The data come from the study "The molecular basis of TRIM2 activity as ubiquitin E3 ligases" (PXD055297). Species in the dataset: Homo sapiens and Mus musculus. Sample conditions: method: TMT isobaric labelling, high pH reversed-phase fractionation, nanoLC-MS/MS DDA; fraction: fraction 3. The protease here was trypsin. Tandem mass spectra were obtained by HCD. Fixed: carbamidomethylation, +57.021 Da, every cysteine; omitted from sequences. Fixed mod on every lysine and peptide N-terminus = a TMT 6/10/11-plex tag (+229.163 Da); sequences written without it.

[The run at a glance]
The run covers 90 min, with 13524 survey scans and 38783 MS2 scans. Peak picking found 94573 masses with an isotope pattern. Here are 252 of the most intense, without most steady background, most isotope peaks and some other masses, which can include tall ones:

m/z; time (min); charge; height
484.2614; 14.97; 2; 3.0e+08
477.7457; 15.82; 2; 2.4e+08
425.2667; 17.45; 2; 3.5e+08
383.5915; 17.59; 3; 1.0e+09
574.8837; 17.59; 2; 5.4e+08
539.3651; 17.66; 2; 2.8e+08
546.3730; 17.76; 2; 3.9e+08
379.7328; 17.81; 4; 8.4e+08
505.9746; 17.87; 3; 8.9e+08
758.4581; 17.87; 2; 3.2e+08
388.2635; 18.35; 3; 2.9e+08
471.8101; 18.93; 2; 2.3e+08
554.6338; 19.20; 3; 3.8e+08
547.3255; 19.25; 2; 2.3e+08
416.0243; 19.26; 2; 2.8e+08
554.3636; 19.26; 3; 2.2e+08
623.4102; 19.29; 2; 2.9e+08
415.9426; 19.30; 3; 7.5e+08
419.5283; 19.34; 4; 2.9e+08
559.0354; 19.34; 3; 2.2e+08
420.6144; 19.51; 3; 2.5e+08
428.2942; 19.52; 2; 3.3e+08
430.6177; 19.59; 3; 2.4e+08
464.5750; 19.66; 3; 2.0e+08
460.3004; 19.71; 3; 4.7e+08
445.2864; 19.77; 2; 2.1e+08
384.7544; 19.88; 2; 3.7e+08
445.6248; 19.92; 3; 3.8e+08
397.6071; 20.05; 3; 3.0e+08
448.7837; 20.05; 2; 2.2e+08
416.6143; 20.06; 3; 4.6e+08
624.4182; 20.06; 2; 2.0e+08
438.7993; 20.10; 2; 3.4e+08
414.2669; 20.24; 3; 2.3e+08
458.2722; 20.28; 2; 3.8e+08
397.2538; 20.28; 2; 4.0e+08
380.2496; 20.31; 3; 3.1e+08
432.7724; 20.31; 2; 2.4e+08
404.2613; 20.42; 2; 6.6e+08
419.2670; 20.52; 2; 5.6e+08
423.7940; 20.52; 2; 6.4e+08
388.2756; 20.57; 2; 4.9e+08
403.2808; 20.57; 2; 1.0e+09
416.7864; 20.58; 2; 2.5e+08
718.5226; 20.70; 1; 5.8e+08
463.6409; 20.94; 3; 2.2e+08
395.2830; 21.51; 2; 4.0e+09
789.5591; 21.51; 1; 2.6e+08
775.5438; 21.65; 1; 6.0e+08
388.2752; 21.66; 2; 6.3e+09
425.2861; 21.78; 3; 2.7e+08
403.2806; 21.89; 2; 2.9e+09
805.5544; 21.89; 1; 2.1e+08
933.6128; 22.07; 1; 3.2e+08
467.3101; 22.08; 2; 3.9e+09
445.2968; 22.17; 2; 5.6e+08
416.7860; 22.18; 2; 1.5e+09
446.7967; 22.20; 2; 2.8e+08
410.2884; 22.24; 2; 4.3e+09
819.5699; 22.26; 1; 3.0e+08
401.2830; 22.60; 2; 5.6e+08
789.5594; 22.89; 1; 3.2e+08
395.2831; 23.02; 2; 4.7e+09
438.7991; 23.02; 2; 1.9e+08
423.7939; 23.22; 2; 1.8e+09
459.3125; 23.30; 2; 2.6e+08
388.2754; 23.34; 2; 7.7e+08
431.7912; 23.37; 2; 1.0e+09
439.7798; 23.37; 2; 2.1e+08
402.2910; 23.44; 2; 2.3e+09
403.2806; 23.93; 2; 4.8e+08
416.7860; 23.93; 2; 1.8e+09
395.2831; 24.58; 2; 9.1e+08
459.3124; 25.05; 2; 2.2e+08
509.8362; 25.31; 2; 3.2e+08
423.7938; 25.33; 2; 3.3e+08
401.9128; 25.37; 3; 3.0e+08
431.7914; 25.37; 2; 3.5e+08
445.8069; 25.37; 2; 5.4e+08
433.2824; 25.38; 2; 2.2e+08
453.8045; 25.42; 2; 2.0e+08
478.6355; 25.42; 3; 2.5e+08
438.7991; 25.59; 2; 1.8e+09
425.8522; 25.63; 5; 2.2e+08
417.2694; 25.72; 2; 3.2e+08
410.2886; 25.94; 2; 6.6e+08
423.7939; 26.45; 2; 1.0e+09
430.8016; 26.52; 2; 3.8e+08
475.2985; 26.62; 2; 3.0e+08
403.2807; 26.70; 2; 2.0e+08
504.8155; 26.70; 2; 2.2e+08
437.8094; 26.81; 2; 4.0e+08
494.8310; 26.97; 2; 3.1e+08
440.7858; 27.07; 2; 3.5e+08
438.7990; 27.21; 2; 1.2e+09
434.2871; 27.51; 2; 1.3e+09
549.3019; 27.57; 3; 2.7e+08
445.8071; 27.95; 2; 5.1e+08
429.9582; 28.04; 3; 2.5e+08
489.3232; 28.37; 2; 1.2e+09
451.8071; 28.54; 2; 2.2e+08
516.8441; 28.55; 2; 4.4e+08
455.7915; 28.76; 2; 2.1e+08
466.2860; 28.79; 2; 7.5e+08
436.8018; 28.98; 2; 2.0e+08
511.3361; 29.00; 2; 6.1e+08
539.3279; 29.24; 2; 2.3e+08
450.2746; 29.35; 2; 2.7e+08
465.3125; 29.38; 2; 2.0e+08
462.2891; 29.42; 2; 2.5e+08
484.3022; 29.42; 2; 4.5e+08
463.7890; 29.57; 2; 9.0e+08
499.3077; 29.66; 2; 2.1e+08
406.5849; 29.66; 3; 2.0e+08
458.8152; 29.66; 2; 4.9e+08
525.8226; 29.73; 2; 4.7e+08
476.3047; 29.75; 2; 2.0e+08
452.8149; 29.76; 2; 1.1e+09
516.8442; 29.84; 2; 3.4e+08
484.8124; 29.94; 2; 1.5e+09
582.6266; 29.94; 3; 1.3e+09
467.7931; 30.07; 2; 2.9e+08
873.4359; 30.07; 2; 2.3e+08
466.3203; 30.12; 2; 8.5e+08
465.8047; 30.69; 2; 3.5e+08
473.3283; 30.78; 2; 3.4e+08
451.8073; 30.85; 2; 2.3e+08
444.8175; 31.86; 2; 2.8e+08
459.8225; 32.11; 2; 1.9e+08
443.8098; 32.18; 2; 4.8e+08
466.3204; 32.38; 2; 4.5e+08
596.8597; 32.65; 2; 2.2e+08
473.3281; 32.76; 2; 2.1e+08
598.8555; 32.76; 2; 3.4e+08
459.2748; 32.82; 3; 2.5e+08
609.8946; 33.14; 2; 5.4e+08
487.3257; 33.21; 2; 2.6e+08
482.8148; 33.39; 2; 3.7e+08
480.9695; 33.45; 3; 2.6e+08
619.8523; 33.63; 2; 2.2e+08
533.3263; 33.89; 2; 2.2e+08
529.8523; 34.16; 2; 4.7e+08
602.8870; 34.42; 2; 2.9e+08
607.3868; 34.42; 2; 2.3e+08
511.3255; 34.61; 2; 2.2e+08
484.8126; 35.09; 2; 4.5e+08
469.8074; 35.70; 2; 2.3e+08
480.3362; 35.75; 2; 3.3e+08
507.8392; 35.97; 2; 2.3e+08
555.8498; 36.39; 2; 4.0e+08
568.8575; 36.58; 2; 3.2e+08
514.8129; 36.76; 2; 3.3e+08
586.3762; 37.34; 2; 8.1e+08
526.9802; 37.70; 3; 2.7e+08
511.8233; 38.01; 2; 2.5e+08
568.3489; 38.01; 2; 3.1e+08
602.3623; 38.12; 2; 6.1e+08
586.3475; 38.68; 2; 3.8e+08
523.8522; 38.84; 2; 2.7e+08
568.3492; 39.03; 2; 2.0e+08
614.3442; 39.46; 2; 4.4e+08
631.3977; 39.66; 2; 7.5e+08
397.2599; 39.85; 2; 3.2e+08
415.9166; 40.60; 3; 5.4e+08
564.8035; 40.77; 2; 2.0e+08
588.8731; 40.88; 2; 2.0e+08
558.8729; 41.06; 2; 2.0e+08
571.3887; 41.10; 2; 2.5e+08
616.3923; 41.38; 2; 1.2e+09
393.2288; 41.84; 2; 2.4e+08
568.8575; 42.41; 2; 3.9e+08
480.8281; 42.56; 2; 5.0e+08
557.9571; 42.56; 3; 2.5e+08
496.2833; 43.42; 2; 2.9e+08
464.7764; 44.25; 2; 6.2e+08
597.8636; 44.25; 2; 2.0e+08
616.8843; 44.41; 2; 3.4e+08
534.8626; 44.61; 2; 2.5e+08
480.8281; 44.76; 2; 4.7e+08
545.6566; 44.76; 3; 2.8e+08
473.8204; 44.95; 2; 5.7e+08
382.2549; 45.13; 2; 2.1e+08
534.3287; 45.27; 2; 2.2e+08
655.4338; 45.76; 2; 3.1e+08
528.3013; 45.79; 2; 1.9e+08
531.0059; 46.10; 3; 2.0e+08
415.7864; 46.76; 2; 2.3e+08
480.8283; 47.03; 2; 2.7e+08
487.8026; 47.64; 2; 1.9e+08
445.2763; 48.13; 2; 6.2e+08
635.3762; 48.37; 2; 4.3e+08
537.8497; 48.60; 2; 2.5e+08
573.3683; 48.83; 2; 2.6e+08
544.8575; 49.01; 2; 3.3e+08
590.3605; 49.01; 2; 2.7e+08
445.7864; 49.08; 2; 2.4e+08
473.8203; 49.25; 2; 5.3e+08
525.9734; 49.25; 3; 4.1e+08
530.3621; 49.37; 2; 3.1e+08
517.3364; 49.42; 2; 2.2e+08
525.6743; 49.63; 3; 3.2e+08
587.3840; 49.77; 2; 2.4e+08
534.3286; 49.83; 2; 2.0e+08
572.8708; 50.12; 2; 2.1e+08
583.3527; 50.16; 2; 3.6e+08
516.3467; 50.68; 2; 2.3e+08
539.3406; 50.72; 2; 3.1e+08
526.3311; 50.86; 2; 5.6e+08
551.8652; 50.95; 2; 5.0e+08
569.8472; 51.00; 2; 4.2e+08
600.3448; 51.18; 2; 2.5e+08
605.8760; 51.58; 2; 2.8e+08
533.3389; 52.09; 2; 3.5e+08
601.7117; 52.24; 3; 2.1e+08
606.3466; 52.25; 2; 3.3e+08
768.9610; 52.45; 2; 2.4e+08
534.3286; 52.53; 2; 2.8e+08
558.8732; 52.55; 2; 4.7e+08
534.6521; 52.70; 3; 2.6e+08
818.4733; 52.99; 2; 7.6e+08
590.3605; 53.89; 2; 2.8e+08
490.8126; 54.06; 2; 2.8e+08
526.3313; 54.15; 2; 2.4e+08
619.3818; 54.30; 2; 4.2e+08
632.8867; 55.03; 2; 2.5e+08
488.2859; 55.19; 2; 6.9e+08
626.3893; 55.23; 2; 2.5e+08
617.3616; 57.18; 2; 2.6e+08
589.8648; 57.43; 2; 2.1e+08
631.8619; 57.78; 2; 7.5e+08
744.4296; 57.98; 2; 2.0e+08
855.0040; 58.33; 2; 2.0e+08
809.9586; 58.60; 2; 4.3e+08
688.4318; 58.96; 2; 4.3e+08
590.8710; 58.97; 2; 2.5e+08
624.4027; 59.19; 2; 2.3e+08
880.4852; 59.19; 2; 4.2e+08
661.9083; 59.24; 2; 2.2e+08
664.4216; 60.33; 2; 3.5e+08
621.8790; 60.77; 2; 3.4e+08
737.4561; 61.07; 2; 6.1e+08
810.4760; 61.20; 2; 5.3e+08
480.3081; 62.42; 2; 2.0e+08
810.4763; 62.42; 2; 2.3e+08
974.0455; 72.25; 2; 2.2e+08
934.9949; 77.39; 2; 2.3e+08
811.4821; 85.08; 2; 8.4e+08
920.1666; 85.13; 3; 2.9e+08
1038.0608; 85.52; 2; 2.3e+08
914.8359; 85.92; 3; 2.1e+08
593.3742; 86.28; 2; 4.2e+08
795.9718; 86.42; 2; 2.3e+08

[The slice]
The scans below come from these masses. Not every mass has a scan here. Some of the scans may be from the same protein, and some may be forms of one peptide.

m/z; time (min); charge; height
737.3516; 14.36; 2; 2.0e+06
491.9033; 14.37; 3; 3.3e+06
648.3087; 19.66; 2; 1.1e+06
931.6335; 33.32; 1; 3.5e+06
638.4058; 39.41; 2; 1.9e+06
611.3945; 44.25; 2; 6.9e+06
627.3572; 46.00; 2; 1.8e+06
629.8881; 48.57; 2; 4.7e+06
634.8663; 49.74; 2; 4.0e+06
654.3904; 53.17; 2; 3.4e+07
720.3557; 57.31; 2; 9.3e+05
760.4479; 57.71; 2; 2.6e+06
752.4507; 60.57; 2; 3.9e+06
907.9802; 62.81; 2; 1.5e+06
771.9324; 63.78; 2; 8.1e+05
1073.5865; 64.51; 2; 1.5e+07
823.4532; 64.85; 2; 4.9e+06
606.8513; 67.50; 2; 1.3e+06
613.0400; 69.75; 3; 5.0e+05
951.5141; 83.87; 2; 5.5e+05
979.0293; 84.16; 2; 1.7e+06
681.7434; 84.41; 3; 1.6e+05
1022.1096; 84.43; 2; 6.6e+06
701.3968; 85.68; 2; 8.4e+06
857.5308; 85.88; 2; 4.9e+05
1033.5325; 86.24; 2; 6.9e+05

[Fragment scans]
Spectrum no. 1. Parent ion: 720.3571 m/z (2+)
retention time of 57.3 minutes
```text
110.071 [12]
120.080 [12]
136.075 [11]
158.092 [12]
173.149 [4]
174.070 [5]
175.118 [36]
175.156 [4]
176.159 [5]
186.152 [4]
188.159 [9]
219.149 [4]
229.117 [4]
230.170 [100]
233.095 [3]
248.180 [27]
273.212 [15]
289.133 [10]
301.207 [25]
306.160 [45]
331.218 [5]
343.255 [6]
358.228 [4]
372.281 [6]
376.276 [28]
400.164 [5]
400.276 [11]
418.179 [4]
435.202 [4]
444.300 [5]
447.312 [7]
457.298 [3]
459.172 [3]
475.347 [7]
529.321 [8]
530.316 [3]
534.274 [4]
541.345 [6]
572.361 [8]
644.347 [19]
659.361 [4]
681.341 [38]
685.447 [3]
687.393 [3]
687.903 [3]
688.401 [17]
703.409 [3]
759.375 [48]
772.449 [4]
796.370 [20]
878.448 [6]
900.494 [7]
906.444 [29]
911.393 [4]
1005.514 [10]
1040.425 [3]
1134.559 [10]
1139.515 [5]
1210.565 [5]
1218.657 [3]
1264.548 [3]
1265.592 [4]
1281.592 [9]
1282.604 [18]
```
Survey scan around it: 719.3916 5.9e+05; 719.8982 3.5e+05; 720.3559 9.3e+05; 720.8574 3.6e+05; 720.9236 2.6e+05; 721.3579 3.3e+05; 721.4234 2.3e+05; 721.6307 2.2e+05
Matched peaks: 175.12 y(1) +R, 306.16 y(2) +M, 435.20 y(3) +E, 534.27 y(4) +V, 681.34 y(5) +F, 796.37 y(6) +D, 911.39 y(7) +D, 1040.43 y(8) +E, 1139.52 y(9) +V, 301.21 b(1) +A, 400.28 b(2) +V, 529.32 b(3) +E, 644.35 b(4) +D, 759.38 b(5) +D, 906.44 b(6) +F, 1005.51 b(7) +V, 1134.56 b(8) +E, 1265.59 b(9) +M, 158.09 y(1)-NH3, 289.13 y(2)-NH3, 418.18 y(3)-NH3, 273.21 a(1), 372.28 a(2), 878.45 a(6), 229.12 internal VE, 459.17 internal VEDD, 120.08 imm. F, 230.17 whole tag
Best candidate: AVEDDFVEMR
Confidence: very strong, 99%
Could also be: none

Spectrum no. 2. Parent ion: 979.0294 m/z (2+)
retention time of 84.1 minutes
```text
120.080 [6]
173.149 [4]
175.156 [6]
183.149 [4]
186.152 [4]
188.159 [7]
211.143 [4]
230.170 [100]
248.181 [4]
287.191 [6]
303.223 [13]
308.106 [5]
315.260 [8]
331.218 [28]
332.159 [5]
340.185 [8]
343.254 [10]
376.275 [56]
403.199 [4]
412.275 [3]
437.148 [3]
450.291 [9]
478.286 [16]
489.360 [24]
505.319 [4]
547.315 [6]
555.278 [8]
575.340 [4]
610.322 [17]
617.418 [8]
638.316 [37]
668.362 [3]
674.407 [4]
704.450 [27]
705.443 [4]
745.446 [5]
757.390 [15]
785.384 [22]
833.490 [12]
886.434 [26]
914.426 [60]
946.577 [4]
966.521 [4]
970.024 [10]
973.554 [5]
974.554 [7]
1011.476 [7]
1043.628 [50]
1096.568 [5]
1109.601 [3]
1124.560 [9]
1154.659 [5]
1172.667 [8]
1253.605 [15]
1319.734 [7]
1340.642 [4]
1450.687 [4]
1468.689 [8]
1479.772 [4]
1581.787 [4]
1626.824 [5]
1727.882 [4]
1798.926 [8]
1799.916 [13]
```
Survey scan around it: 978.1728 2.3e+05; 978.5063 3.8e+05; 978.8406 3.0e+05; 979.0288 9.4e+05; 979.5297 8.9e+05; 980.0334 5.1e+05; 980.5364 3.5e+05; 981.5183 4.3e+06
Matched peaks: 376.28 y(1) +K, 489.36 y(2) +I, 617.42 y(3) +Q, 704.45 y(4) +S, 833.49 y(5) +E, 946.58 y(6) +L, 1043.63 y(7) +P, 1172.67 y(8) +E, 1319.73 y(9) +F, 1479.77 y(10) +C, 1626.82 y(11) +F, 331.22 b(1) +T, 478.29 b(2) +F, 638.32 b(3) +C, 785.38 b(4) +F, 914.43 b(5) +E, 1011.48 b(6) +P, 1124.56 b(7) +L, 1253.61 b(8) +E, 1340.64 b(9) +S, 1468.69 b(10) +Q, 1581.79 b(11) +I, 1154.66 y(8)-H2O, 1450.69 b(10)-H2O, 303.22 a(1), 450.29 a(2), 610.32 a(3), 757.39 a(4), 886.43 a(5), 1096.57 a(7), 970.02 p-H2O 2+, 183.15 internal PL-CO, 211.14 internal PL, 308.11 internal FC, 340.19 internal EPL, 437.15 internal CFE, 555.28 internal PLESQ, 668.36 internal PLESQI, 120.08 imm. F, 230.17 whole tag
Best candidate: TFCFEPLESQIK
Confidence: very strong, 99%
Could also be: none

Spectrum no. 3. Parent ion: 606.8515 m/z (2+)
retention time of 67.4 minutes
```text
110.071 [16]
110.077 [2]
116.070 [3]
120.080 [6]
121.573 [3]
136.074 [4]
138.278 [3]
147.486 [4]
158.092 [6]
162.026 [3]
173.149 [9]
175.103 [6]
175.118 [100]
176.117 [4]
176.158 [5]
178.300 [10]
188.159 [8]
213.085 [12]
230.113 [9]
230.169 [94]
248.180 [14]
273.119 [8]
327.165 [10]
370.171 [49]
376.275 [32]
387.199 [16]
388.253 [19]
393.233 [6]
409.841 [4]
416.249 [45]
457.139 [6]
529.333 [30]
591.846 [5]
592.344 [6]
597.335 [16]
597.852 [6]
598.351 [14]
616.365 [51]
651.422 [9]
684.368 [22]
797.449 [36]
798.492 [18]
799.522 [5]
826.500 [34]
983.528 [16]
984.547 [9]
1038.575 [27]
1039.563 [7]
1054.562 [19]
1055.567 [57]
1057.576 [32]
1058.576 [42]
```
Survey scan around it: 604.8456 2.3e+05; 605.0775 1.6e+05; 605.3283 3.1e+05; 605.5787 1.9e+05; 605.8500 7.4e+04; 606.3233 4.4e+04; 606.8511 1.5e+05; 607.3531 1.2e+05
Matched peaks: 175.12 y(1) +R, 387.20 y(3) +PD, 597.34 y(5) +PL, 684.37 y(6) +S, 797.45 y(7) +L, 416.25 b(1) +W, 529.33 b(2) +L, 616.37 b(3) +S, 826.50 b(5) +PL, 1038.58 b(7) +PD, 158.09 y(1)-NH3, 273.12 y(2)-NH3, 370.17 y(3)-NH3, 598.35 b(3)-H2O, 388.25 a(1), 213.09 internal PD, 230.17 whole tag
Best candidate: WLSPLPDR
Confidence: very strong, 98%
Could also be: none

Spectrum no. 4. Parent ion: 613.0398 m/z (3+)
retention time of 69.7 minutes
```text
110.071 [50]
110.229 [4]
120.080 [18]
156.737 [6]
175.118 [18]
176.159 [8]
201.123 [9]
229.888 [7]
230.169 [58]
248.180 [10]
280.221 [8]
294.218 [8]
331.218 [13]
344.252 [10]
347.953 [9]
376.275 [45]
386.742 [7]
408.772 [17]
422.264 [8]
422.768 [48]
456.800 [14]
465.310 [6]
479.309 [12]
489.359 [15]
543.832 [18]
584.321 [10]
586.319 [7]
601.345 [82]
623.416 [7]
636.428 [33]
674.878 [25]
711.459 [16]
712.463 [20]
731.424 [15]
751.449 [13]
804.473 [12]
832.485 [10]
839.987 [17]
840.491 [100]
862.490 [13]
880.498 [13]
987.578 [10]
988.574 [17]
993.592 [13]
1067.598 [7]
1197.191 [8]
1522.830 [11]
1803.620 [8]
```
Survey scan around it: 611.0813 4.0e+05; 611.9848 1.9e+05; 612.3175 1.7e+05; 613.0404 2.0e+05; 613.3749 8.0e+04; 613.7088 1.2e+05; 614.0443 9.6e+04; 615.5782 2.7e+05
Matched peaks: 376.28 y(1) +K, 489.36 y(2) +I, 636.43 y(3) +F, 751.45 y(4) +D, 880.50 y(5) +E, 993.59 y(6) +L, 294.22 b(1) 2+ +K, 422.77 b(3) 2+ +QE, 479.31 b(4) 2+ +L, 543.83 b(5) 2+ +E, 601.35 b(6) 2+ +D, 674.88 b(7) 2+ +F, 731.42 b(8) 2+ +I, 862.49 y(5)-H2O, 120.08 imm. F, 230.17 whole tag
Best candidate: KQELEDFIK
Confidence: weak, 50%
Could also be: KQELEDFLK - weak, 50%
Leucine and isoleucine cannot be told apart here.

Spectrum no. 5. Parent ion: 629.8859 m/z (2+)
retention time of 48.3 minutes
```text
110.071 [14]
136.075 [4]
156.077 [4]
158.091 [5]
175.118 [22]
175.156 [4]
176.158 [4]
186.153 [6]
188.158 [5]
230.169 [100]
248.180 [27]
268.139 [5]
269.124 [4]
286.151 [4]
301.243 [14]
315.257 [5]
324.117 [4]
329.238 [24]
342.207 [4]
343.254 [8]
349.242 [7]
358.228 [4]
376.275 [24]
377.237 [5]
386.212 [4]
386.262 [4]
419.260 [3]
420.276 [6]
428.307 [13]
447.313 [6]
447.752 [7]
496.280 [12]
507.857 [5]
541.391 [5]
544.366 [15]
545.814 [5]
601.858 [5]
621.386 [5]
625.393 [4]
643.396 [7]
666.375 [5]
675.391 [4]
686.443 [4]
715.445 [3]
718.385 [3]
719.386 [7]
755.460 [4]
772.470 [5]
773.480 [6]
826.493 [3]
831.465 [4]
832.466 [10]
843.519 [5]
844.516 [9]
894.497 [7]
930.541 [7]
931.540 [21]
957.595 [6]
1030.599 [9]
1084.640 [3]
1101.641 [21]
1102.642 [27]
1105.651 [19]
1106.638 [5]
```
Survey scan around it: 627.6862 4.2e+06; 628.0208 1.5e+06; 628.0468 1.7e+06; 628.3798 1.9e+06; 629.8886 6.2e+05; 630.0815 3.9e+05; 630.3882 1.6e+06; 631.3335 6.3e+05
Matched peaks: 175.12 y(1) +R, 718.39 y(7), 831.47 y(8) +L, 930.54 y(9) +V, 329.24 b(1) +V, 428.31 b(2) +V, 541.39 b(3) +L, 772.47 b(6) +GSS, 843.52 b(7) +A, 1084.64 b(9) +LQ, 158.09 y(1)-NH3, 286.15 y(2)-NH3, 301.24 a(1), 621.39 p-NH3 2+, 230.17 whole tag
Best candidate: VVLGSSALQR
Confidence: very strong, 99%
Could also be: none

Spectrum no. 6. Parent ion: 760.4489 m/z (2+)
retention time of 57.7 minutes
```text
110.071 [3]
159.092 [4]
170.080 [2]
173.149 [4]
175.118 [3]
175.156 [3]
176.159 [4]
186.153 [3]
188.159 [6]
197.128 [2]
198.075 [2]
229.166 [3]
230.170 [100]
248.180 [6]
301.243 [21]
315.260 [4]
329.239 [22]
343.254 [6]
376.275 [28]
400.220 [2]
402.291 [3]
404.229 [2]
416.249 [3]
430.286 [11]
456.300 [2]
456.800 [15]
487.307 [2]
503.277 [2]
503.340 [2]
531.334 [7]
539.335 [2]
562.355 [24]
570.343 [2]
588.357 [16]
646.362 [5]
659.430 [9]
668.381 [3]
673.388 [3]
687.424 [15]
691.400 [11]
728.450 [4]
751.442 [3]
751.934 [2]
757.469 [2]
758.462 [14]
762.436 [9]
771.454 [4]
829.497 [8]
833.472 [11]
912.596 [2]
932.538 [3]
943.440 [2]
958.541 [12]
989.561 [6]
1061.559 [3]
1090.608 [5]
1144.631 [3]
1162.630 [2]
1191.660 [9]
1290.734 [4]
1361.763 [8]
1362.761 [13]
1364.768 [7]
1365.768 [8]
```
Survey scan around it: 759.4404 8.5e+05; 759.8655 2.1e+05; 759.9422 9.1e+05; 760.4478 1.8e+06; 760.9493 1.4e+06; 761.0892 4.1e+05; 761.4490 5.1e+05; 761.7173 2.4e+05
Matched peaks: 376.28 y(1) +K, 562.36 y(2) +W, 691.40 y(3) +E, 762.44 y(4) +A, 833.47 y(5) +A, 932.54 y(6) +V, 989.56 y(7) +G, 1090.61 y(8) +T, 1191.66 y(9) +T, 329.24 b(1) +V, 430.29 b(2) +T, 531.33 b(3) +T, 588.36 b(4) +G, 687.42 b(5) +V, 758.46 b(6) +A, 829.50 b(7) +A, 958.54 b(8) +E, 1144.63 b(9) +W, 673.39 y(3)-H2O, 570.34 b(4)-H2O, 301.24 a(1), 402.29 a(2), 503.34 a(3), 659.43 a(5), 751.44 p-H2O 2+, 751.93 p-NH3 2+, 159.09 imm. W, 230.17 whole tag
Best candidate: VTTGVAAEWK
Confidence: very strong, 99%
Could also be: none

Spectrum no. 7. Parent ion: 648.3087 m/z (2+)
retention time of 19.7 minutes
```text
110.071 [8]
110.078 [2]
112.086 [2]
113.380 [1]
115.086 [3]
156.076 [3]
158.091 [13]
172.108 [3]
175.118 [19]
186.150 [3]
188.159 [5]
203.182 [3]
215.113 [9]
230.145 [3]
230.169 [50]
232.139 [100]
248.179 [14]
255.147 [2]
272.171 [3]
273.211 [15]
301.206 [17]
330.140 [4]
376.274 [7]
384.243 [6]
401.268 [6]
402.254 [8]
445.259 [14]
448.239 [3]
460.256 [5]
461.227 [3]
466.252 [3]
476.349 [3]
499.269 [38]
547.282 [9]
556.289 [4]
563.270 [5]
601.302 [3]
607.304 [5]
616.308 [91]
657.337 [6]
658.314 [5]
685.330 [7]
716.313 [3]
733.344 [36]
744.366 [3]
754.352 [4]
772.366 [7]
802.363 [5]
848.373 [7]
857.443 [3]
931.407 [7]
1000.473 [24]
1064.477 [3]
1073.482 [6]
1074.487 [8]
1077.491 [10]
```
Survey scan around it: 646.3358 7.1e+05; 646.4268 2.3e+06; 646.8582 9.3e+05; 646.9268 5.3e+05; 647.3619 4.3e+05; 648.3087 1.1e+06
Matched peaks: 175.12 y(1) +R, 232.14 y(2) +G, 460.26 y(4) +LD, 547.28 y(5) +S, 733.34 y(7) +GE, 848.37 y(8) +N(deam), 301.21 b(1) +A, 448.24 b(2) +M(ox), 563.27 b(3) +N(deam), 1064.48 b(8), 158.09 y(1)-NH3, 215.11 y(2)-NH3, 330.14 y(3)-NH3, 658.31 y(6)-H2O, 716.31 y(7)-NH3, 931.41 y(9)-CH4SO, 384.24 b(2)-CH4SO, 499.27 b(3)-CH4SO, 556.29 b(4)-CH4SO, 685.33 b(5)-CH4SO, 772.37 b(6)-CH4SO, 1000.47 b(8)-CH4SO, 273.21 a(1), 616.31 p-CH4SO 2+, 112.09 imm. R-NH3, 230.17 whole tag
Best candidate: AM(ox)N(deam)GESLDGR
Confidence: very strong, 99%
Could also be: none

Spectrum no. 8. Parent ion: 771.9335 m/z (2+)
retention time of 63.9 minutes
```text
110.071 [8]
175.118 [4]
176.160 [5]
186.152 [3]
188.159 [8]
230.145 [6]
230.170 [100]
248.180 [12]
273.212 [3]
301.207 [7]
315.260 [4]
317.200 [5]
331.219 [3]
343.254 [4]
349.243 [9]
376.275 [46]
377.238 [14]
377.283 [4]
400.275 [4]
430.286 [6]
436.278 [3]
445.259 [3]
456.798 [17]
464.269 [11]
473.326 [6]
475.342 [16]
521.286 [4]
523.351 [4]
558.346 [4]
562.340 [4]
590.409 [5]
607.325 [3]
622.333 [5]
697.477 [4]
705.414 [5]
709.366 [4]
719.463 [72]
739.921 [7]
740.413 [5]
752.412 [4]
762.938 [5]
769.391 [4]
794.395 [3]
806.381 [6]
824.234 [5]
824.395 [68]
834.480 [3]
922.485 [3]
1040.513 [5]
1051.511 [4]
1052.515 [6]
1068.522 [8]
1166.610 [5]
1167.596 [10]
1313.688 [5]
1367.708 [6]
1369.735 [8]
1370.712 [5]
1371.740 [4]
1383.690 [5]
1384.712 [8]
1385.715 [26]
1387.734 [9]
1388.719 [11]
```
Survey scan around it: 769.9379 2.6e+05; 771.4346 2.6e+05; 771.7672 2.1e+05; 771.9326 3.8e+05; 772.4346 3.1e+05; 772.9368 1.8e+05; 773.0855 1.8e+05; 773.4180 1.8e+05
Matched peaks: 376.28 y(1) +K, 475.34 y(2) +V, 719.46 y(4) +PF, 834.48 y(5) +D, 1166.61 y(9), 377.24 b(1) +F, 464.27 b(2) +S, 521.29 b(3) +G, 622.33 b(4) +T, 709.37 b(5) +S, 824.40 b(6) +D, 1068.52 b(8) +PF, 1167.60 b(9) +V, 806.38 b(6)-H2O, 349.24 a(1), 436.28 a(2), 762.94 p-H2O 2+, 230.17 whole tag
Best candidate: FSGTSDPFVK
Confidence: very strong, 99%
Could also be: none

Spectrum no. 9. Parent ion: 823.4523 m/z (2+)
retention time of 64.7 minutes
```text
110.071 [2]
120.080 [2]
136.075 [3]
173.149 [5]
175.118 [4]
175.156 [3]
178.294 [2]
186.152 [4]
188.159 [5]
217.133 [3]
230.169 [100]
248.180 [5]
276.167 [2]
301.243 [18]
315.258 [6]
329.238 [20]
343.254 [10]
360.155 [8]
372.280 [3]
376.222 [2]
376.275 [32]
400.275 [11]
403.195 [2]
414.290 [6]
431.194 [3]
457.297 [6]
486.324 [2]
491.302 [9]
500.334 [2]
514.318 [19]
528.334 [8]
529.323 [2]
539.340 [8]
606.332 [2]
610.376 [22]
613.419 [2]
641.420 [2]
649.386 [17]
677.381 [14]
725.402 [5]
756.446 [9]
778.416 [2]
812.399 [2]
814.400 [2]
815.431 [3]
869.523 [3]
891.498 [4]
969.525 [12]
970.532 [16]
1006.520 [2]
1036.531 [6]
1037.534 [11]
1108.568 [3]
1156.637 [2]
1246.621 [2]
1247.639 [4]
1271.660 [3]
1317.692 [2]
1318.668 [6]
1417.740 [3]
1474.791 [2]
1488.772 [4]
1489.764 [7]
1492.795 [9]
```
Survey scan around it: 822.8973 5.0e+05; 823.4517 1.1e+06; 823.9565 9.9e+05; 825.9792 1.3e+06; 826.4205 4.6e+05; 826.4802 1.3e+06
Matched peaks: 376.28 y(1) +K, 539.34 y(2) +Y, 610.38 y(3) +A, 725.40 y(4) +D, 969.53 y(6) +PF, 1246.62 y(9) +GGY, 329.24 b(1) +V, 400.28 b(2) +A, 457.30 b(3) +G, 514.32 b(4) +G, 677.38 b(5) +Y, 1036.53 b(8) +PFD, 301.24 a(1), 372.28 a(2), 486.32 a(4), 649.39 a(5), 360.16 internal PFD, 431.19 internal PFDA, 120.08 imm. F, 136.08 imm. Y, 230.17 whole tag
Best candidate: VAGGYPFDAYK
Confidence: very strong, 99%
Could also be: none

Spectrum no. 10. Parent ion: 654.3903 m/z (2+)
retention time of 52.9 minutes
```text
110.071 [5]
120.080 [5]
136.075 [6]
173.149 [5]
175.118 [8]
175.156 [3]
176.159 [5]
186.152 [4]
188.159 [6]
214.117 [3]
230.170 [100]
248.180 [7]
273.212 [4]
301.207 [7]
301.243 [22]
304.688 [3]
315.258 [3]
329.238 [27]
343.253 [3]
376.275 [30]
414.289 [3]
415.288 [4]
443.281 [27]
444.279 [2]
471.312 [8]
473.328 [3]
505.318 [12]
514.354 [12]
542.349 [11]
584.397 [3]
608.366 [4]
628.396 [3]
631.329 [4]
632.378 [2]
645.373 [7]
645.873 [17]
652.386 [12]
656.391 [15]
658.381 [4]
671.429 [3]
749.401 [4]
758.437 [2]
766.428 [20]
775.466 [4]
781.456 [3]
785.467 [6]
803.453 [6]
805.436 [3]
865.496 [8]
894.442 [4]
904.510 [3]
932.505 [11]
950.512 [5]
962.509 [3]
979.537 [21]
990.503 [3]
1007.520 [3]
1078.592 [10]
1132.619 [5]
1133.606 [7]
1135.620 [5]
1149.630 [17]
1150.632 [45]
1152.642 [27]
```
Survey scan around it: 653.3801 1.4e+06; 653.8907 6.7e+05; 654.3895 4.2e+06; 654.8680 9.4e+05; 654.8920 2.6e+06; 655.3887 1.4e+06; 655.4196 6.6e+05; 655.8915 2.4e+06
Matched peaks: 376.28 y(1) +K, 505.32 y(2) +E, 652.39 y(3) +F, 766.43 y(4) +N, 865.50 y(5) +V, 979.54 y(6) +N, 329.24 b(1) +V, 443.28 b(2) +N, 542.35 b(3) +V, 656.39 b(4) +N, 803.45 b(5) +F, 932.51 b(6) +E, 749.40 y(4)-NH3, 962.51 y(6)-NH3, 301.24 a(1), 415.29 a(2), 514.35 a(3), 628.40 a(4), 775.47 a(5), 904.51 a(6), 645.87 p-NH3 2+, 214.12 internal NV, 120.08 imm. F, 230.17 whole tag
Best candidate: VNVNFEK
Confidence: very strong, 99%
Could also be: none

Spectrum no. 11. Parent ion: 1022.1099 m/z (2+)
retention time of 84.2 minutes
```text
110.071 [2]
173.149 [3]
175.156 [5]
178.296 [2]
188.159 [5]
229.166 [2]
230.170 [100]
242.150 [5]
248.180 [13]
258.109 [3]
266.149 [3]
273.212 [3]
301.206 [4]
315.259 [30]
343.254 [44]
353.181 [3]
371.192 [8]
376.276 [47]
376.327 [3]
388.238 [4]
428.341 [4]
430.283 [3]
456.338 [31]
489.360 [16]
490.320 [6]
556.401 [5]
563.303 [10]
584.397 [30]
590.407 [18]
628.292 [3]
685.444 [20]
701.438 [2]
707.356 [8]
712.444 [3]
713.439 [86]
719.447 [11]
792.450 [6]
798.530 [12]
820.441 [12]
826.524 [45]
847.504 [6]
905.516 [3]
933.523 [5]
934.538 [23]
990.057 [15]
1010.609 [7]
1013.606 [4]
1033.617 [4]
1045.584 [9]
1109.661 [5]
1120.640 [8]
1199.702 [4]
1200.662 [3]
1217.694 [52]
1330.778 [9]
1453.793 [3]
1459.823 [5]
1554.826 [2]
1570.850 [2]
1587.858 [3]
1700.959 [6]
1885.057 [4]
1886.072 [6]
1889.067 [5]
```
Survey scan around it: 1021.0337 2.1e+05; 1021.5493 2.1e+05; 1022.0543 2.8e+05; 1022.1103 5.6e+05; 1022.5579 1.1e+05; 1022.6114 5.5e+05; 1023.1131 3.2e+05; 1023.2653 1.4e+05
Matched peaks: 376.28 y(1) +K, 489.36 y(2) +L, 590.41 y(3) +T, 719.45 y(4) +E, 847.50 y(5) +Q, 934.54 y(6) +S, 1033.62 y(7) +V, 1120.64 y(8) +S, 1217.69 y(9) +P, 1330.78 y(10) +L, 1459.82 y(11) +E, 1700.96 y(13) +LQ, 343.25 b(1) +I, 456.34 b(2) +L, 584.40 b(3) +Q, 713.44 b(4) +E, 826.52 b(5) +L, 1010.61 b(7) +PS, 701.44 y(4)-H2O, 1200.66 y(9)-NH3, 1570.85 y(12)-NH3, 315.26 a(1), 428.34 a(2), 556.40 a(3), 685.44 a(4), 798.53 a(5), 242.15 internal LQ, 258.11 internal QE, 353.18 internal LQE-H2O, 371.19 internal LQE, 628.29 internal PSVSQE, 230.17 whole tag
Best candidate: ILQELPSVSQETLK
Confidence: very strong, 99%
Could also be: none
Likely also present: AFDSGIIPM(ox)EFVNK, charge 2, m/z 1021.55; its peaks: 490.32 y(2), 563.30 b(3), 707.36 b(5), 820.44 b(6), 933.52 b(7)

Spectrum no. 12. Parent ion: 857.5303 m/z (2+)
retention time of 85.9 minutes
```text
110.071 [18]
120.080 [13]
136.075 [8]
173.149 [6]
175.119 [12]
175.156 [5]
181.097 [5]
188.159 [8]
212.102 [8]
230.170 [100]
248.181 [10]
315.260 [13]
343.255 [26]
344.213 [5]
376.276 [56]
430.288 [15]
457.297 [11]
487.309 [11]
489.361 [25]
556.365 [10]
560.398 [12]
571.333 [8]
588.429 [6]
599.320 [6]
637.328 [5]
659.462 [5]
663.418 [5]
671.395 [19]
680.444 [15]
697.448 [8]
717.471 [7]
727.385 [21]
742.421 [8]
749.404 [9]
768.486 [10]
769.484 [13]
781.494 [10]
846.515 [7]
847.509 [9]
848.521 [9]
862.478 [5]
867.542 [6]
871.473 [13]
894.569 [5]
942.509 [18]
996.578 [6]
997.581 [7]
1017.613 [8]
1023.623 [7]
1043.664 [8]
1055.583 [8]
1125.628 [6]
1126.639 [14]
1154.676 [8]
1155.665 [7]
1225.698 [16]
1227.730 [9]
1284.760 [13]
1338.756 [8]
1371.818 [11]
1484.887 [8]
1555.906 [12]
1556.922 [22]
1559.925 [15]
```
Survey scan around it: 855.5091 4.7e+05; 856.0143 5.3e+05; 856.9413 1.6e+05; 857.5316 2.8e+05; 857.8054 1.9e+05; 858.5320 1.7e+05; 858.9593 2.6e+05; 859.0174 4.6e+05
Matched peaks: 376.28 y(1) +K, 489.36 y(2) +L, 560.40 y(3) +A, 659.46 y(4) +V, 1043.66 y(8), 344.21 b(2) +GG, 457.30 b(3) +L, 556.37 b(4) +V, 671.40 b(5) +D, 871.47 b(7) +AE, 942.51 b(8) +A, 1055.58 b(9) +L, 1225.70 b(11) +VA, 571.33 y(9)-NH3 2+, 848.52 p-H2O 2+, 230.17 whole tag
Best candidate: GGLVDAEALVALK
Confidence: very strong, 99%
Could also be: none

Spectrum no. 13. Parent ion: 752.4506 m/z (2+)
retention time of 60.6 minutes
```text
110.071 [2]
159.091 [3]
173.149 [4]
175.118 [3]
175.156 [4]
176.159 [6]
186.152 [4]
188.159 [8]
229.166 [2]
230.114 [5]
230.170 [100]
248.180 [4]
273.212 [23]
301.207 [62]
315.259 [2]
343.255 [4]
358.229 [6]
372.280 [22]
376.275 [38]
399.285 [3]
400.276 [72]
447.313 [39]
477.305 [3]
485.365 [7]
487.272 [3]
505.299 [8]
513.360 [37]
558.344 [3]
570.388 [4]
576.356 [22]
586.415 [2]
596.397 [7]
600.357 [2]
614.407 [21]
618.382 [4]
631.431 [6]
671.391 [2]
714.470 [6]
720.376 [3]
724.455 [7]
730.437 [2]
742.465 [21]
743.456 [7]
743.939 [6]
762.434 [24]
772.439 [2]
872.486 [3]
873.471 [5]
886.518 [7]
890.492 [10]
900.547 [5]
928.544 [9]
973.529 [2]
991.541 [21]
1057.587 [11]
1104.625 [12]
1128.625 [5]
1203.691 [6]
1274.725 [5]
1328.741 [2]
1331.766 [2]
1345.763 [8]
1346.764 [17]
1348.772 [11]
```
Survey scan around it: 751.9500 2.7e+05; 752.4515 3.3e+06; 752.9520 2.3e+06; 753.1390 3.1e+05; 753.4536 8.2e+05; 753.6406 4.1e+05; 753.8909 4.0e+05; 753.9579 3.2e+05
Matched peaks: 376.28 y(1) +K, 447.31 y(2) +A, 576.36 y(3) +E, 762.43 y(4) +W, 890.49 y(5) +Q, 991.54 y(6) +T, 1104.63 y(7) +I, 1203.69 y(8) +V, 301.21 b(1) +A, 400.28 b(2) +V, 513.36 b(3) +I, 614.41 b(4) +T, 742.47 b(5) +Q, 928.54 b(6) +W, 1057.59 b(7) +E, 1128.63 b(8) +A, 558.34 y(3)-H2O, 872.49 y(5)-H2O, 873.47 y(5)-NH3, 973.53 y(6)-H2O, 487.27 y(6)-H2O 2+, 596.40 b(4)-H2O, 724.46 b(5)-H2O, 273.21 a(1), 372.28 a(2), 485.37 a(3), 586.42 a(4), 714.47 a(5), 900.55 a(6), 743.94 p-NH3 2+, 230.11 internal TQ, 159.09 imm. W, 230.17 whole tag
Best candidate: AVITQWEAK
Confidence: very strong, 99%
Could also be: none

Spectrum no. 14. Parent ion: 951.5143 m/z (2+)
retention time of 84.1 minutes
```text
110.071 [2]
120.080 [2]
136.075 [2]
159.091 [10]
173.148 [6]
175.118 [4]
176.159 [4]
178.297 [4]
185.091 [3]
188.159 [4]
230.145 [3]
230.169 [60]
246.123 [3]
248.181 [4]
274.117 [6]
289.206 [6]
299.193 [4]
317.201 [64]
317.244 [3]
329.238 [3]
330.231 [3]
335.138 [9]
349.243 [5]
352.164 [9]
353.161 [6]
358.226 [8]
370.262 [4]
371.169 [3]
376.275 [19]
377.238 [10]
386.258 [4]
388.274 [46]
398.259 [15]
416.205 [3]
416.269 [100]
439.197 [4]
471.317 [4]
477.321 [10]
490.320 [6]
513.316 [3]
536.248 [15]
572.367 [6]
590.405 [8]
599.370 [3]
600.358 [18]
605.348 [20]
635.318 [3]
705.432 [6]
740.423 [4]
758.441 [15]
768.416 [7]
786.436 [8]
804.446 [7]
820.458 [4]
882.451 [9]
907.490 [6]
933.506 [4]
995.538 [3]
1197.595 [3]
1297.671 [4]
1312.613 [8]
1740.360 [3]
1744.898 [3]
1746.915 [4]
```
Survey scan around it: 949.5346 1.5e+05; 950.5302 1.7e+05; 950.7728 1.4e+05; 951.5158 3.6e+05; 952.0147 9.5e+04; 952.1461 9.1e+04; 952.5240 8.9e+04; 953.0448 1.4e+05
Matched peaks: 376.28 y(1) +K, 477.32 y(2) +T, 590.41 y(3) +I, 705.43 y(4) +D, 820.46 y(5) +D, 907.49 y(6) +S, 1297.67 y(9) +YNL, 377.24 b(1) +F, 490.32 b(2) +L, 605.35 b(3) +D, 768.42 b(4) +Y, 882.45 b(5) +N, 995.54 b(6) +L, 1197.60 b(8) +SD, 1312.61 b(9) +D, 349.24 a(1), 120.08 imm. F, 136.08 imm. Y, 230.17 whole tag
Best candidate: FLDYNLSDDITK
Confidence: very strong, 99%
Could also be: none

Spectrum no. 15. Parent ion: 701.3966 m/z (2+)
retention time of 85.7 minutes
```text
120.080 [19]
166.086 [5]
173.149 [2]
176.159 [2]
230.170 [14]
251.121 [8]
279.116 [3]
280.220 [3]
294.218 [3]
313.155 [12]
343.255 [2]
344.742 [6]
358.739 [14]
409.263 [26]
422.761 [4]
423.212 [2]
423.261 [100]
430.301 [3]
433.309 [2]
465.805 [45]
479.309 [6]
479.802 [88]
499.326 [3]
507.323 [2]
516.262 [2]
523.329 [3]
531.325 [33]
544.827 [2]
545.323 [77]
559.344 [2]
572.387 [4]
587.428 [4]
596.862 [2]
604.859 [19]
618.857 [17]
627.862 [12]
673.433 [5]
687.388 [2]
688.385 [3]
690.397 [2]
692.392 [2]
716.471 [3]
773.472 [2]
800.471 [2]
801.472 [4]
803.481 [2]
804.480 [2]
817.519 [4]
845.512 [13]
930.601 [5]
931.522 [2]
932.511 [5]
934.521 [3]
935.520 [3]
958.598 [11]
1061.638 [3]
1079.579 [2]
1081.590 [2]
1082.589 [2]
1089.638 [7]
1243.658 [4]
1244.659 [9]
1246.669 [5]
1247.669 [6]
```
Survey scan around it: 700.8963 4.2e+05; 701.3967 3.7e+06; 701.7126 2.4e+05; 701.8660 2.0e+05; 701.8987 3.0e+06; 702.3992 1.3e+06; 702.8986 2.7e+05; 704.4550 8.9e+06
Matched peaks: 166.09 y(1) +F, 313.16 y(2) +F, 587.43 b(1) +K, 716.47 b(2) +E, 845.51 b(3) +E, 958.60 b(4) +L, 479.80 b(4) 2+, 1089.64 b(5) +M, 545.32 b(5) 2+, 618.86 b(6) 2+ +F, 817.52 a(3), 930.60 a(4), 1061.64 a(5), 692.39 p-H2O 2+, 120.08 imm. F, 230.17 whole tag
Best candidate: KEELMFF
Confidence: very strong, 99%
Could also be: none

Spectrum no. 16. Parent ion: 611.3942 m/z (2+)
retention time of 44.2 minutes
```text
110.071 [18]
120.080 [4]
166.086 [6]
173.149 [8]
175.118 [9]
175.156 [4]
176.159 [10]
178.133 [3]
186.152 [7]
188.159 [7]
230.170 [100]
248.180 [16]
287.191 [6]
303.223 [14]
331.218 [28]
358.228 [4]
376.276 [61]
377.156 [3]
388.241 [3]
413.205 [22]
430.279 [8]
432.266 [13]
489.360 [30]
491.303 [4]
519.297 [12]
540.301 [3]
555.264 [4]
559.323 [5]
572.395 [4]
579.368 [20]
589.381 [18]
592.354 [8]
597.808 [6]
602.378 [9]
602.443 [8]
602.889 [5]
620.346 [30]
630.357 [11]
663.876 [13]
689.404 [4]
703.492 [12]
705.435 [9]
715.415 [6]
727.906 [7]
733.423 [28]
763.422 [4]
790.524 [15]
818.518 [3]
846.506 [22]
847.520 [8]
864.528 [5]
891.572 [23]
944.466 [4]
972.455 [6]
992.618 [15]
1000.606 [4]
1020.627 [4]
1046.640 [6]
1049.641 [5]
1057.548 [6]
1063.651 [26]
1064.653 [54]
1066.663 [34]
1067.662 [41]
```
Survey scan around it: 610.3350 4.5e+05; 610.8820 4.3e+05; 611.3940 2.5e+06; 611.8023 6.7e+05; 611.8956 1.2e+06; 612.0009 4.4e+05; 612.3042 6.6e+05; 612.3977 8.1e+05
Matched peaks: 376.28 y(1) +K, 489.36 y(2) +L, 602.44 y(3) +L, 703.49 y(4) +T, 790.52 y(5) +S, 891.57 y(6) +T, 331.22 b(1) +T, 432.27 b(2) +T, 519.30 b(3) +S, 620.35 b(4) +T, 733.42 b(5) +L, 846.51 b(6) +L, 715.42 b(5)-H2O, 303.22 a(1), 491.30 a(3), 592.35 a(4), 705.44 a(5), 818.52 a(6), 230.17 whole tag
Best candidate: TTSTLLK
Confidence: strong, 85%
Could also be: none

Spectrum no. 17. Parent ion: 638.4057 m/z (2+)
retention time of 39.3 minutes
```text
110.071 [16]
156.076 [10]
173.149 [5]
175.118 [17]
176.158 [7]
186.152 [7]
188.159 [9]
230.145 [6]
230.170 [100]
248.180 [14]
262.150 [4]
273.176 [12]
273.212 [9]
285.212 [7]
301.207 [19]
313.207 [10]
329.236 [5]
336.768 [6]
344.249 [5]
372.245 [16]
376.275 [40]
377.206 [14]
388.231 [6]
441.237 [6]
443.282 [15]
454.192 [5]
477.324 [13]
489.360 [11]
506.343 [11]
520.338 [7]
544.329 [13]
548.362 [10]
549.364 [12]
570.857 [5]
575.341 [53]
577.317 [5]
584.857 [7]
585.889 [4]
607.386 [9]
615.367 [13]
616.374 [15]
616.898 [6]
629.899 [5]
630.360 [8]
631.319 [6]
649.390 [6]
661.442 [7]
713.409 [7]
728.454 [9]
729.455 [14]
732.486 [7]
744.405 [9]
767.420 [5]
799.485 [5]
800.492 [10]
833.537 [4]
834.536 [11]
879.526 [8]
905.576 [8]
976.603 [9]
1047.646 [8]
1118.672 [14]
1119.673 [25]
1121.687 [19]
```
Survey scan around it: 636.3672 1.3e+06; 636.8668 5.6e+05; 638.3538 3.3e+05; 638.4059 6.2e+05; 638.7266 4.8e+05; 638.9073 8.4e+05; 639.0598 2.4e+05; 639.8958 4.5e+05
Matched peaks: 376.28 y(1) +K, 477.32 y(2) +T, 548.36 y(3) +A, 661.44 y(4) +L, 732.49 y(5) +A, 833.54 y(6) +T, 301.21 b(1) +A, 372.25 b(2) +A, 443.28 b(3) +A, 544.33 b(4) +T, 615.37 b(5) +A, 728.45 b(6) +L, 799.49 b(7) +A, 273.21 a(1), 344.25 a(2), 629.90 p-NH3 2+, 230.17 whole tag
Best candidate: AAATALATK
Confidence: very strong, 99%
Could also be: none

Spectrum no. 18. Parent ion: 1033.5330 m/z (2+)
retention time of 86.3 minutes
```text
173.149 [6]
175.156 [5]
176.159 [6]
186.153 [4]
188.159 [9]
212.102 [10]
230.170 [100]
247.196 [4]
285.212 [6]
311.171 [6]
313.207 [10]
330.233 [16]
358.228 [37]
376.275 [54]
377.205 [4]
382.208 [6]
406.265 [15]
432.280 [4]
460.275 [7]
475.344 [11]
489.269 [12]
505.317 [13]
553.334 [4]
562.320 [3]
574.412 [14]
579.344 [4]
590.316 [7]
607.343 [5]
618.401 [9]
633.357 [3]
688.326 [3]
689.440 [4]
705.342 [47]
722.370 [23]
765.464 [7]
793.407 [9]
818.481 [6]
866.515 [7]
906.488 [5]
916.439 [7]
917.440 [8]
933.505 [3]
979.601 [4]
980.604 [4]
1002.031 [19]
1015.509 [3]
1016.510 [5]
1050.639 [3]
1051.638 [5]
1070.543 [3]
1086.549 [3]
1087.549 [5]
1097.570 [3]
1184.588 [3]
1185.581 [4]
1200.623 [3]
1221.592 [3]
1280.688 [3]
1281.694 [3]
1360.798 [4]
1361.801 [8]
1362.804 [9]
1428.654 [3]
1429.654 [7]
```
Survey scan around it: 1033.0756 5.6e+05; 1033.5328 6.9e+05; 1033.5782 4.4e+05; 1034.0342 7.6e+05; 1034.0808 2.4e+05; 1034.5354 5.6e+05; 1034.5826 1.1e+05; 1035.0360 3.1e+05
Matched peaks: 376.28 y(1) +K, 475.34 y(2) +V, 574.41 y(3) +V, 689.44 y(4) +D, 818.48 y(5) +E, 933.51 y(6) +D, 1280.69 y(9) +ALY, 377.21 b(1) +M(ox), 460.28 b(2)-CH4SO, 607.34 b(3)-CH4SO, 722.37 b(4)-CH4SO, 793.41 b(5)-CH4SO, 906.49 b(6)-CH4SO, 1184.59 b(8)-CH4SO, 1428.65 b(10)-CH4SO, 230.17 whole tag, 1185.58 b(8)-CH4SO M+1, 1281.69 y(9) M+1
Best candidate: M(ox)FFDALYDEDVVK
Confidence: very strong, 99%
Could also be: none
Likely also present: QMTDPNVALTFLEK, charge 2, m/z 1033.07; its peaks: 489.27 b(2), 505.32 y(2), 590.32 b(3), 618.40 y(3), 705.34 b(4), 765.46 y(4), 866.52 y(5), 916.44 b(6), 979.60 y(6), 1015.51 b(7), 1050.64 y(7), 1086.55 b(8), 1360.80 y(10)

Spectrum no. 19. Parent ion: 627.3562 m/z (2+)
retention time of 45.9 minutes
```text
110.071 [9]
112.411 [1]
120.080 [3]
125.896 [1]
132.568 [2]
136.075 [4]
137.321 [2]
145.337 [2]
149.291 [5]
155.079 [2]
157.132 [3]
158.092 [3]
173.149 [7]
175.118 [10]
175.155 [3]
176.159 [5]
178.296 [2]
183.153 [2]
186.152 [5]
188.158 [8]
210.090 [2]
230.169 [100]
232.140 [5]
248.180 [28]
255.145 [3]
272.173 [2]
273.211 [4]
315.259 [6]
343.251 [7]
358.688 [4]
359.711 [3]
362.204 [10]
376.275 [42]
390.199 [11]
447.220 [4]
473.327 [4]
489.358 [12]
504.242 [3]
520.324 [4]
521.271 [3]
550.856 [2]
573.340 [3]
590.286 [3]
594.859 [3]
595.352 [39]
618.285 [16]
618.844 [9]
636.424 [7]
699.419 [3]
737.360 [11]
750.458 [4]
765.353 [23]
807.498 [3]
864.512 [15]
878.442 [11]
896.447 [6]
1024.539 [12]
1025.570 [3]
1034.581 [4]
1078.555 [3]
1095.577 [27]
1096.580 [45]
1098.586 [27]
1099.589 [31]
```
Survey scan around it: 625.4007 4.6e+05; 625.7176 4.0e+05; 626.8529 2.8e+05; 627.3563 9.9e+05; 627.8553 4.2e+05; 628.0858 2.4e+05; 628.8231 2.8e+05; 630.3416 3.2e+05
Matched peaks: 376.28 y(1) +K, 489.36 y(2) +L, 636.42 y(3) +F, 807.50 y(5) +GN, 864.51 y(6) +G, 390.20 b(1) +C, 447.22 b(2) +G, 504.24 b(3) +G, 618.29 b(4) +N, 765.35 b(5) +F, 878.44 b(6) +L, 362.20 a(1), 590.29 a(4), 737.36 a(5), 618.84 p-NH3 2+, 120.08 imm. F, 230.17 whole tag
Best candidate: CGGNFLK
Confidence: very strong, 99%
Could also be: none

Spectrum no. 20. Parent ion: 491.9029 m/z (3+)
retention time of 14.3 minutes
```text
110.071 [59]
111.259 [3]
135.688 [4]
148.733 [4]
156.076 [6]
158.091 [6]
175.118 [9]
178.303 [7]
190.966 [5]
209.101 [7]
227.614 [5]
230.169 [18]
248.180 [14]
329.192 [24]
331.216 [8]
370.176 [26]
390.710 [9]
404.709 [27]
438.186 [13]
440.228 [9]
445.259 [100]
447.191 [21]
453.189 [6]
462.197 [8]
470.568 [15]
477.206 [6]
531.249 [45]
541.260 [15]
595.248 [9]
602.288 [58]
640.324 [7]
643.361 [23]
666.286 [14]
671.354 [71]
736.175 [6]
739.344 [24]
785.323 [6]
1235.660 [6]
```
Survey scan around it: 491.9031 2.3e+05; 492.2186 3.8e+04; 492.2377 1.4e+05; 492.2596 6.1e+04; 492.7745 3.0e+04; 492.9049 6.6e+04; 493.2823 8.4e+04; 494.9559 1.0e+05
Matched peaks: 175.12 y(1) +R, 595.25 y(5), 666.29 y(6) +A, 331.22 b(1) +T, 445.26 b(2) +N, 671.35 b(4) +PE, 404.71 b(5) 2+ +H, 440.23 b(6) 2+ +A, 541.26 b(8) 2+ +SD, 158.09 y(1)-NH3, 329.19 y(3)-CH4SO, 531.25 y(5)-CH4SO, 602.29 y(6)-CH4SO, 739.34 y(7)-CH4SO, 643.36 a(4), 470.57 p-CH4SO 3+, 209.10 internal HA, 110.07 imm. H, 230.17 whole tag
Best candidate: TNPEHASDAM(ox)R
Confidence: very strong, 99%
Could also be: none

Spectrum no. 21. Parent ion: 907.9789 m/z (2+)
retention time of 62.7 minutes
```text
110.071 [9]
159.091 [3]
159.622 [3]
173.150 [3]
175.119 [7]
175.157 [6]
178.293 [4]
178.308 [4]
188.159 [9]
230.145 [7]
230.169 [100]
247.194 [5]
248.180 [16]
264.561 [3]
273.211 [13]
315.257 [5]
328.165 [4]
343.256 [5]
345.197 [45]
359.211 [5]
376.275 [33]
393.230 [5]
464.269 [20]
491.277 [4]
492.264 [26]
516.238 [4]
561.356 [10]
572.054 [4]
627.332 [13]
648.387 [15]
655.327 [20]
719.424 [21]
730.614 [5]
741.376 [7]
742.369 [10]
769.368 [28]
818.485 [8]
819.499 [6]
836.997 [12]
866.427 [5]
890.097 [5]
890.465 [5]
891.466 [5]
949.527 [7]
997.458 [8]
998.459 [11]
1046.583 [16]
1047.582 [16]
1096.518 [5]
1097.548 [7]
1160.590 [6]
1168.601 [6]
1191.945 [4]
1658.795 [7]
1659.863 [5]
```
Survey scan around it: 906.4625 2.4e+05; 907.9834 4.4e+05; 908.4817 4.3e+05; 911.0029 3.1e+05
Matched peaks: 376.28 y(1) +K, 561.36 y(3) +GQ, 648.39 y(4) +S, 719.42 y(5) +A, 818.49 y(6) +V, 949.53 y(7) +M, 1046.58 y(8) +P, 345.20 b(1) +D, 492.26 b(2) +F, 655.33 b(3) +Y, 769.37 b(4) +N, 866.43 b(5) +P, 997.46 b(6) +M, 1096.52 b(7) +V, 464.27 a(2), 627.33 a(3), 741.38 a(4), 328.17 internal PMV, 230.17 whole tag, 1047.58 y(8) M+1
Best candidate: DFYNPMVASGQK
Confidence: very strong, 99%
Could also be: none

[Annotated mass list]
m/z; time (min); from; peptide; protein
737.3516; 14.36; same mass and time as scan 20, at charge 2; TNPEHASDAM(ox)R; Rbm3
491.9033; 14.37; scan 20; TNPEHASDAM(ox)R; Rbm3
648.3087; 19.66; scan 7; AM(ox)N(deam)GESLDGR; Rbm3
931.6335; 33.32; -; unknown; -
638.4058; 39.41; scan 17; AAATALATK; Rpl4
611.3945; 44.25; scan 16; TTSTLLK; -
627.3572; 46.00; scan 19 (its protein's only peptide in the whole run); CGGNFLK; Cpz (rests on one peptide)
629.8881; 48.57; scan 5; VVLGSSALQR; Ndufs1
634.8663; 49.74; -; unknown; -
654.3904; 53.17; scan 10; VNVNFEK; Ptges3
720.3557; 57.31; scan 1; AVEDDFVEMR; Mcmbp
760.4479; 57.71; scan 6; VTTGVAAEWK; Ndufs1
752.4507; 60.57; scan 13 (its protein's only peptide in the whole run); AVITQWEAK; Gkap1 (rests on one peptide)
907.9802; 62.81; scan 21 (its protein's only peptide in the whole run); DFYNPMVASGQK; Cldn4 (rests on one peptide)
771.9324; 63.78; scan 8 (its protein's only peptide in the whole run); FSGTSDPFVK; Syt7 (rests on one peptide)
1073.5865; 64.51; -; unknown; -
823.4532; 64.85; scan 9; VAGGYPFDAYK; Uba6
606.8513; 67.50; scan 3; WLSPLPDR; Iws1
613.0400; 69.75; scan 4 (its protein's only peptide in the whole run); KQELEDFIK (I or L uncertain); Rabep1 (rests on one peptide)
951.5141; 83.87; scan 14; FLDYNLSDDITK; Mcmbp
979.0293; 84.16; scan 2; TFCFEPLESQIK; Uba6
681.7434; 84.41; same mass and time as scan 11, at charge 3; ILQELPSVSQETLK; Iws1
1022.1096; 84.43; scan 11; ILQELPSVSQETLK; Iws1
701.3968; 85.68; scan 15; KEELMFF; Dstn
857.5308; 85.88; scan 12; GGLVDAEALVALK; Ndufs1
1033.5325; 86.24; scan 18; M(ox)FFDALYDEDVVK; Eif4g1

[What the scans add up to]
- Scans 1 and 14: 2 peptides of Mini-chromosome maintenance complex-binding protein (Mcmbp, Q8R3C0). These scans cover residues 560-581 of its 642 residues.
- Scans 2 and 9: 2 peptides of Ubiquitin-like modifier-activating enzyme 6 (Uba6, Q8C7R4). These scans cover residues 296-307 and 912-922 of its 1053 residues.
- Scans 3 and 11: 2 peptides of Protein IWS1 homolog (Iws1, Q8C1D8). These scans cover residues 566-573 and 587-600 of its 766 residues.
- Scans 5, 6 and 12: 3 peptides of NADH-ubiquinone oxidoreductase 75 kDa subunit, mitochondrial (Ndufs1, Q91VD9). These scans cover residues 343-355, 474-483 and 502-511 of its 727 residues.
- Scans 7 and 20: 2 peptides of RNA-binding protein 3 (Rbm3, O89086). These scans cover residues 55-75 of its 153 residues.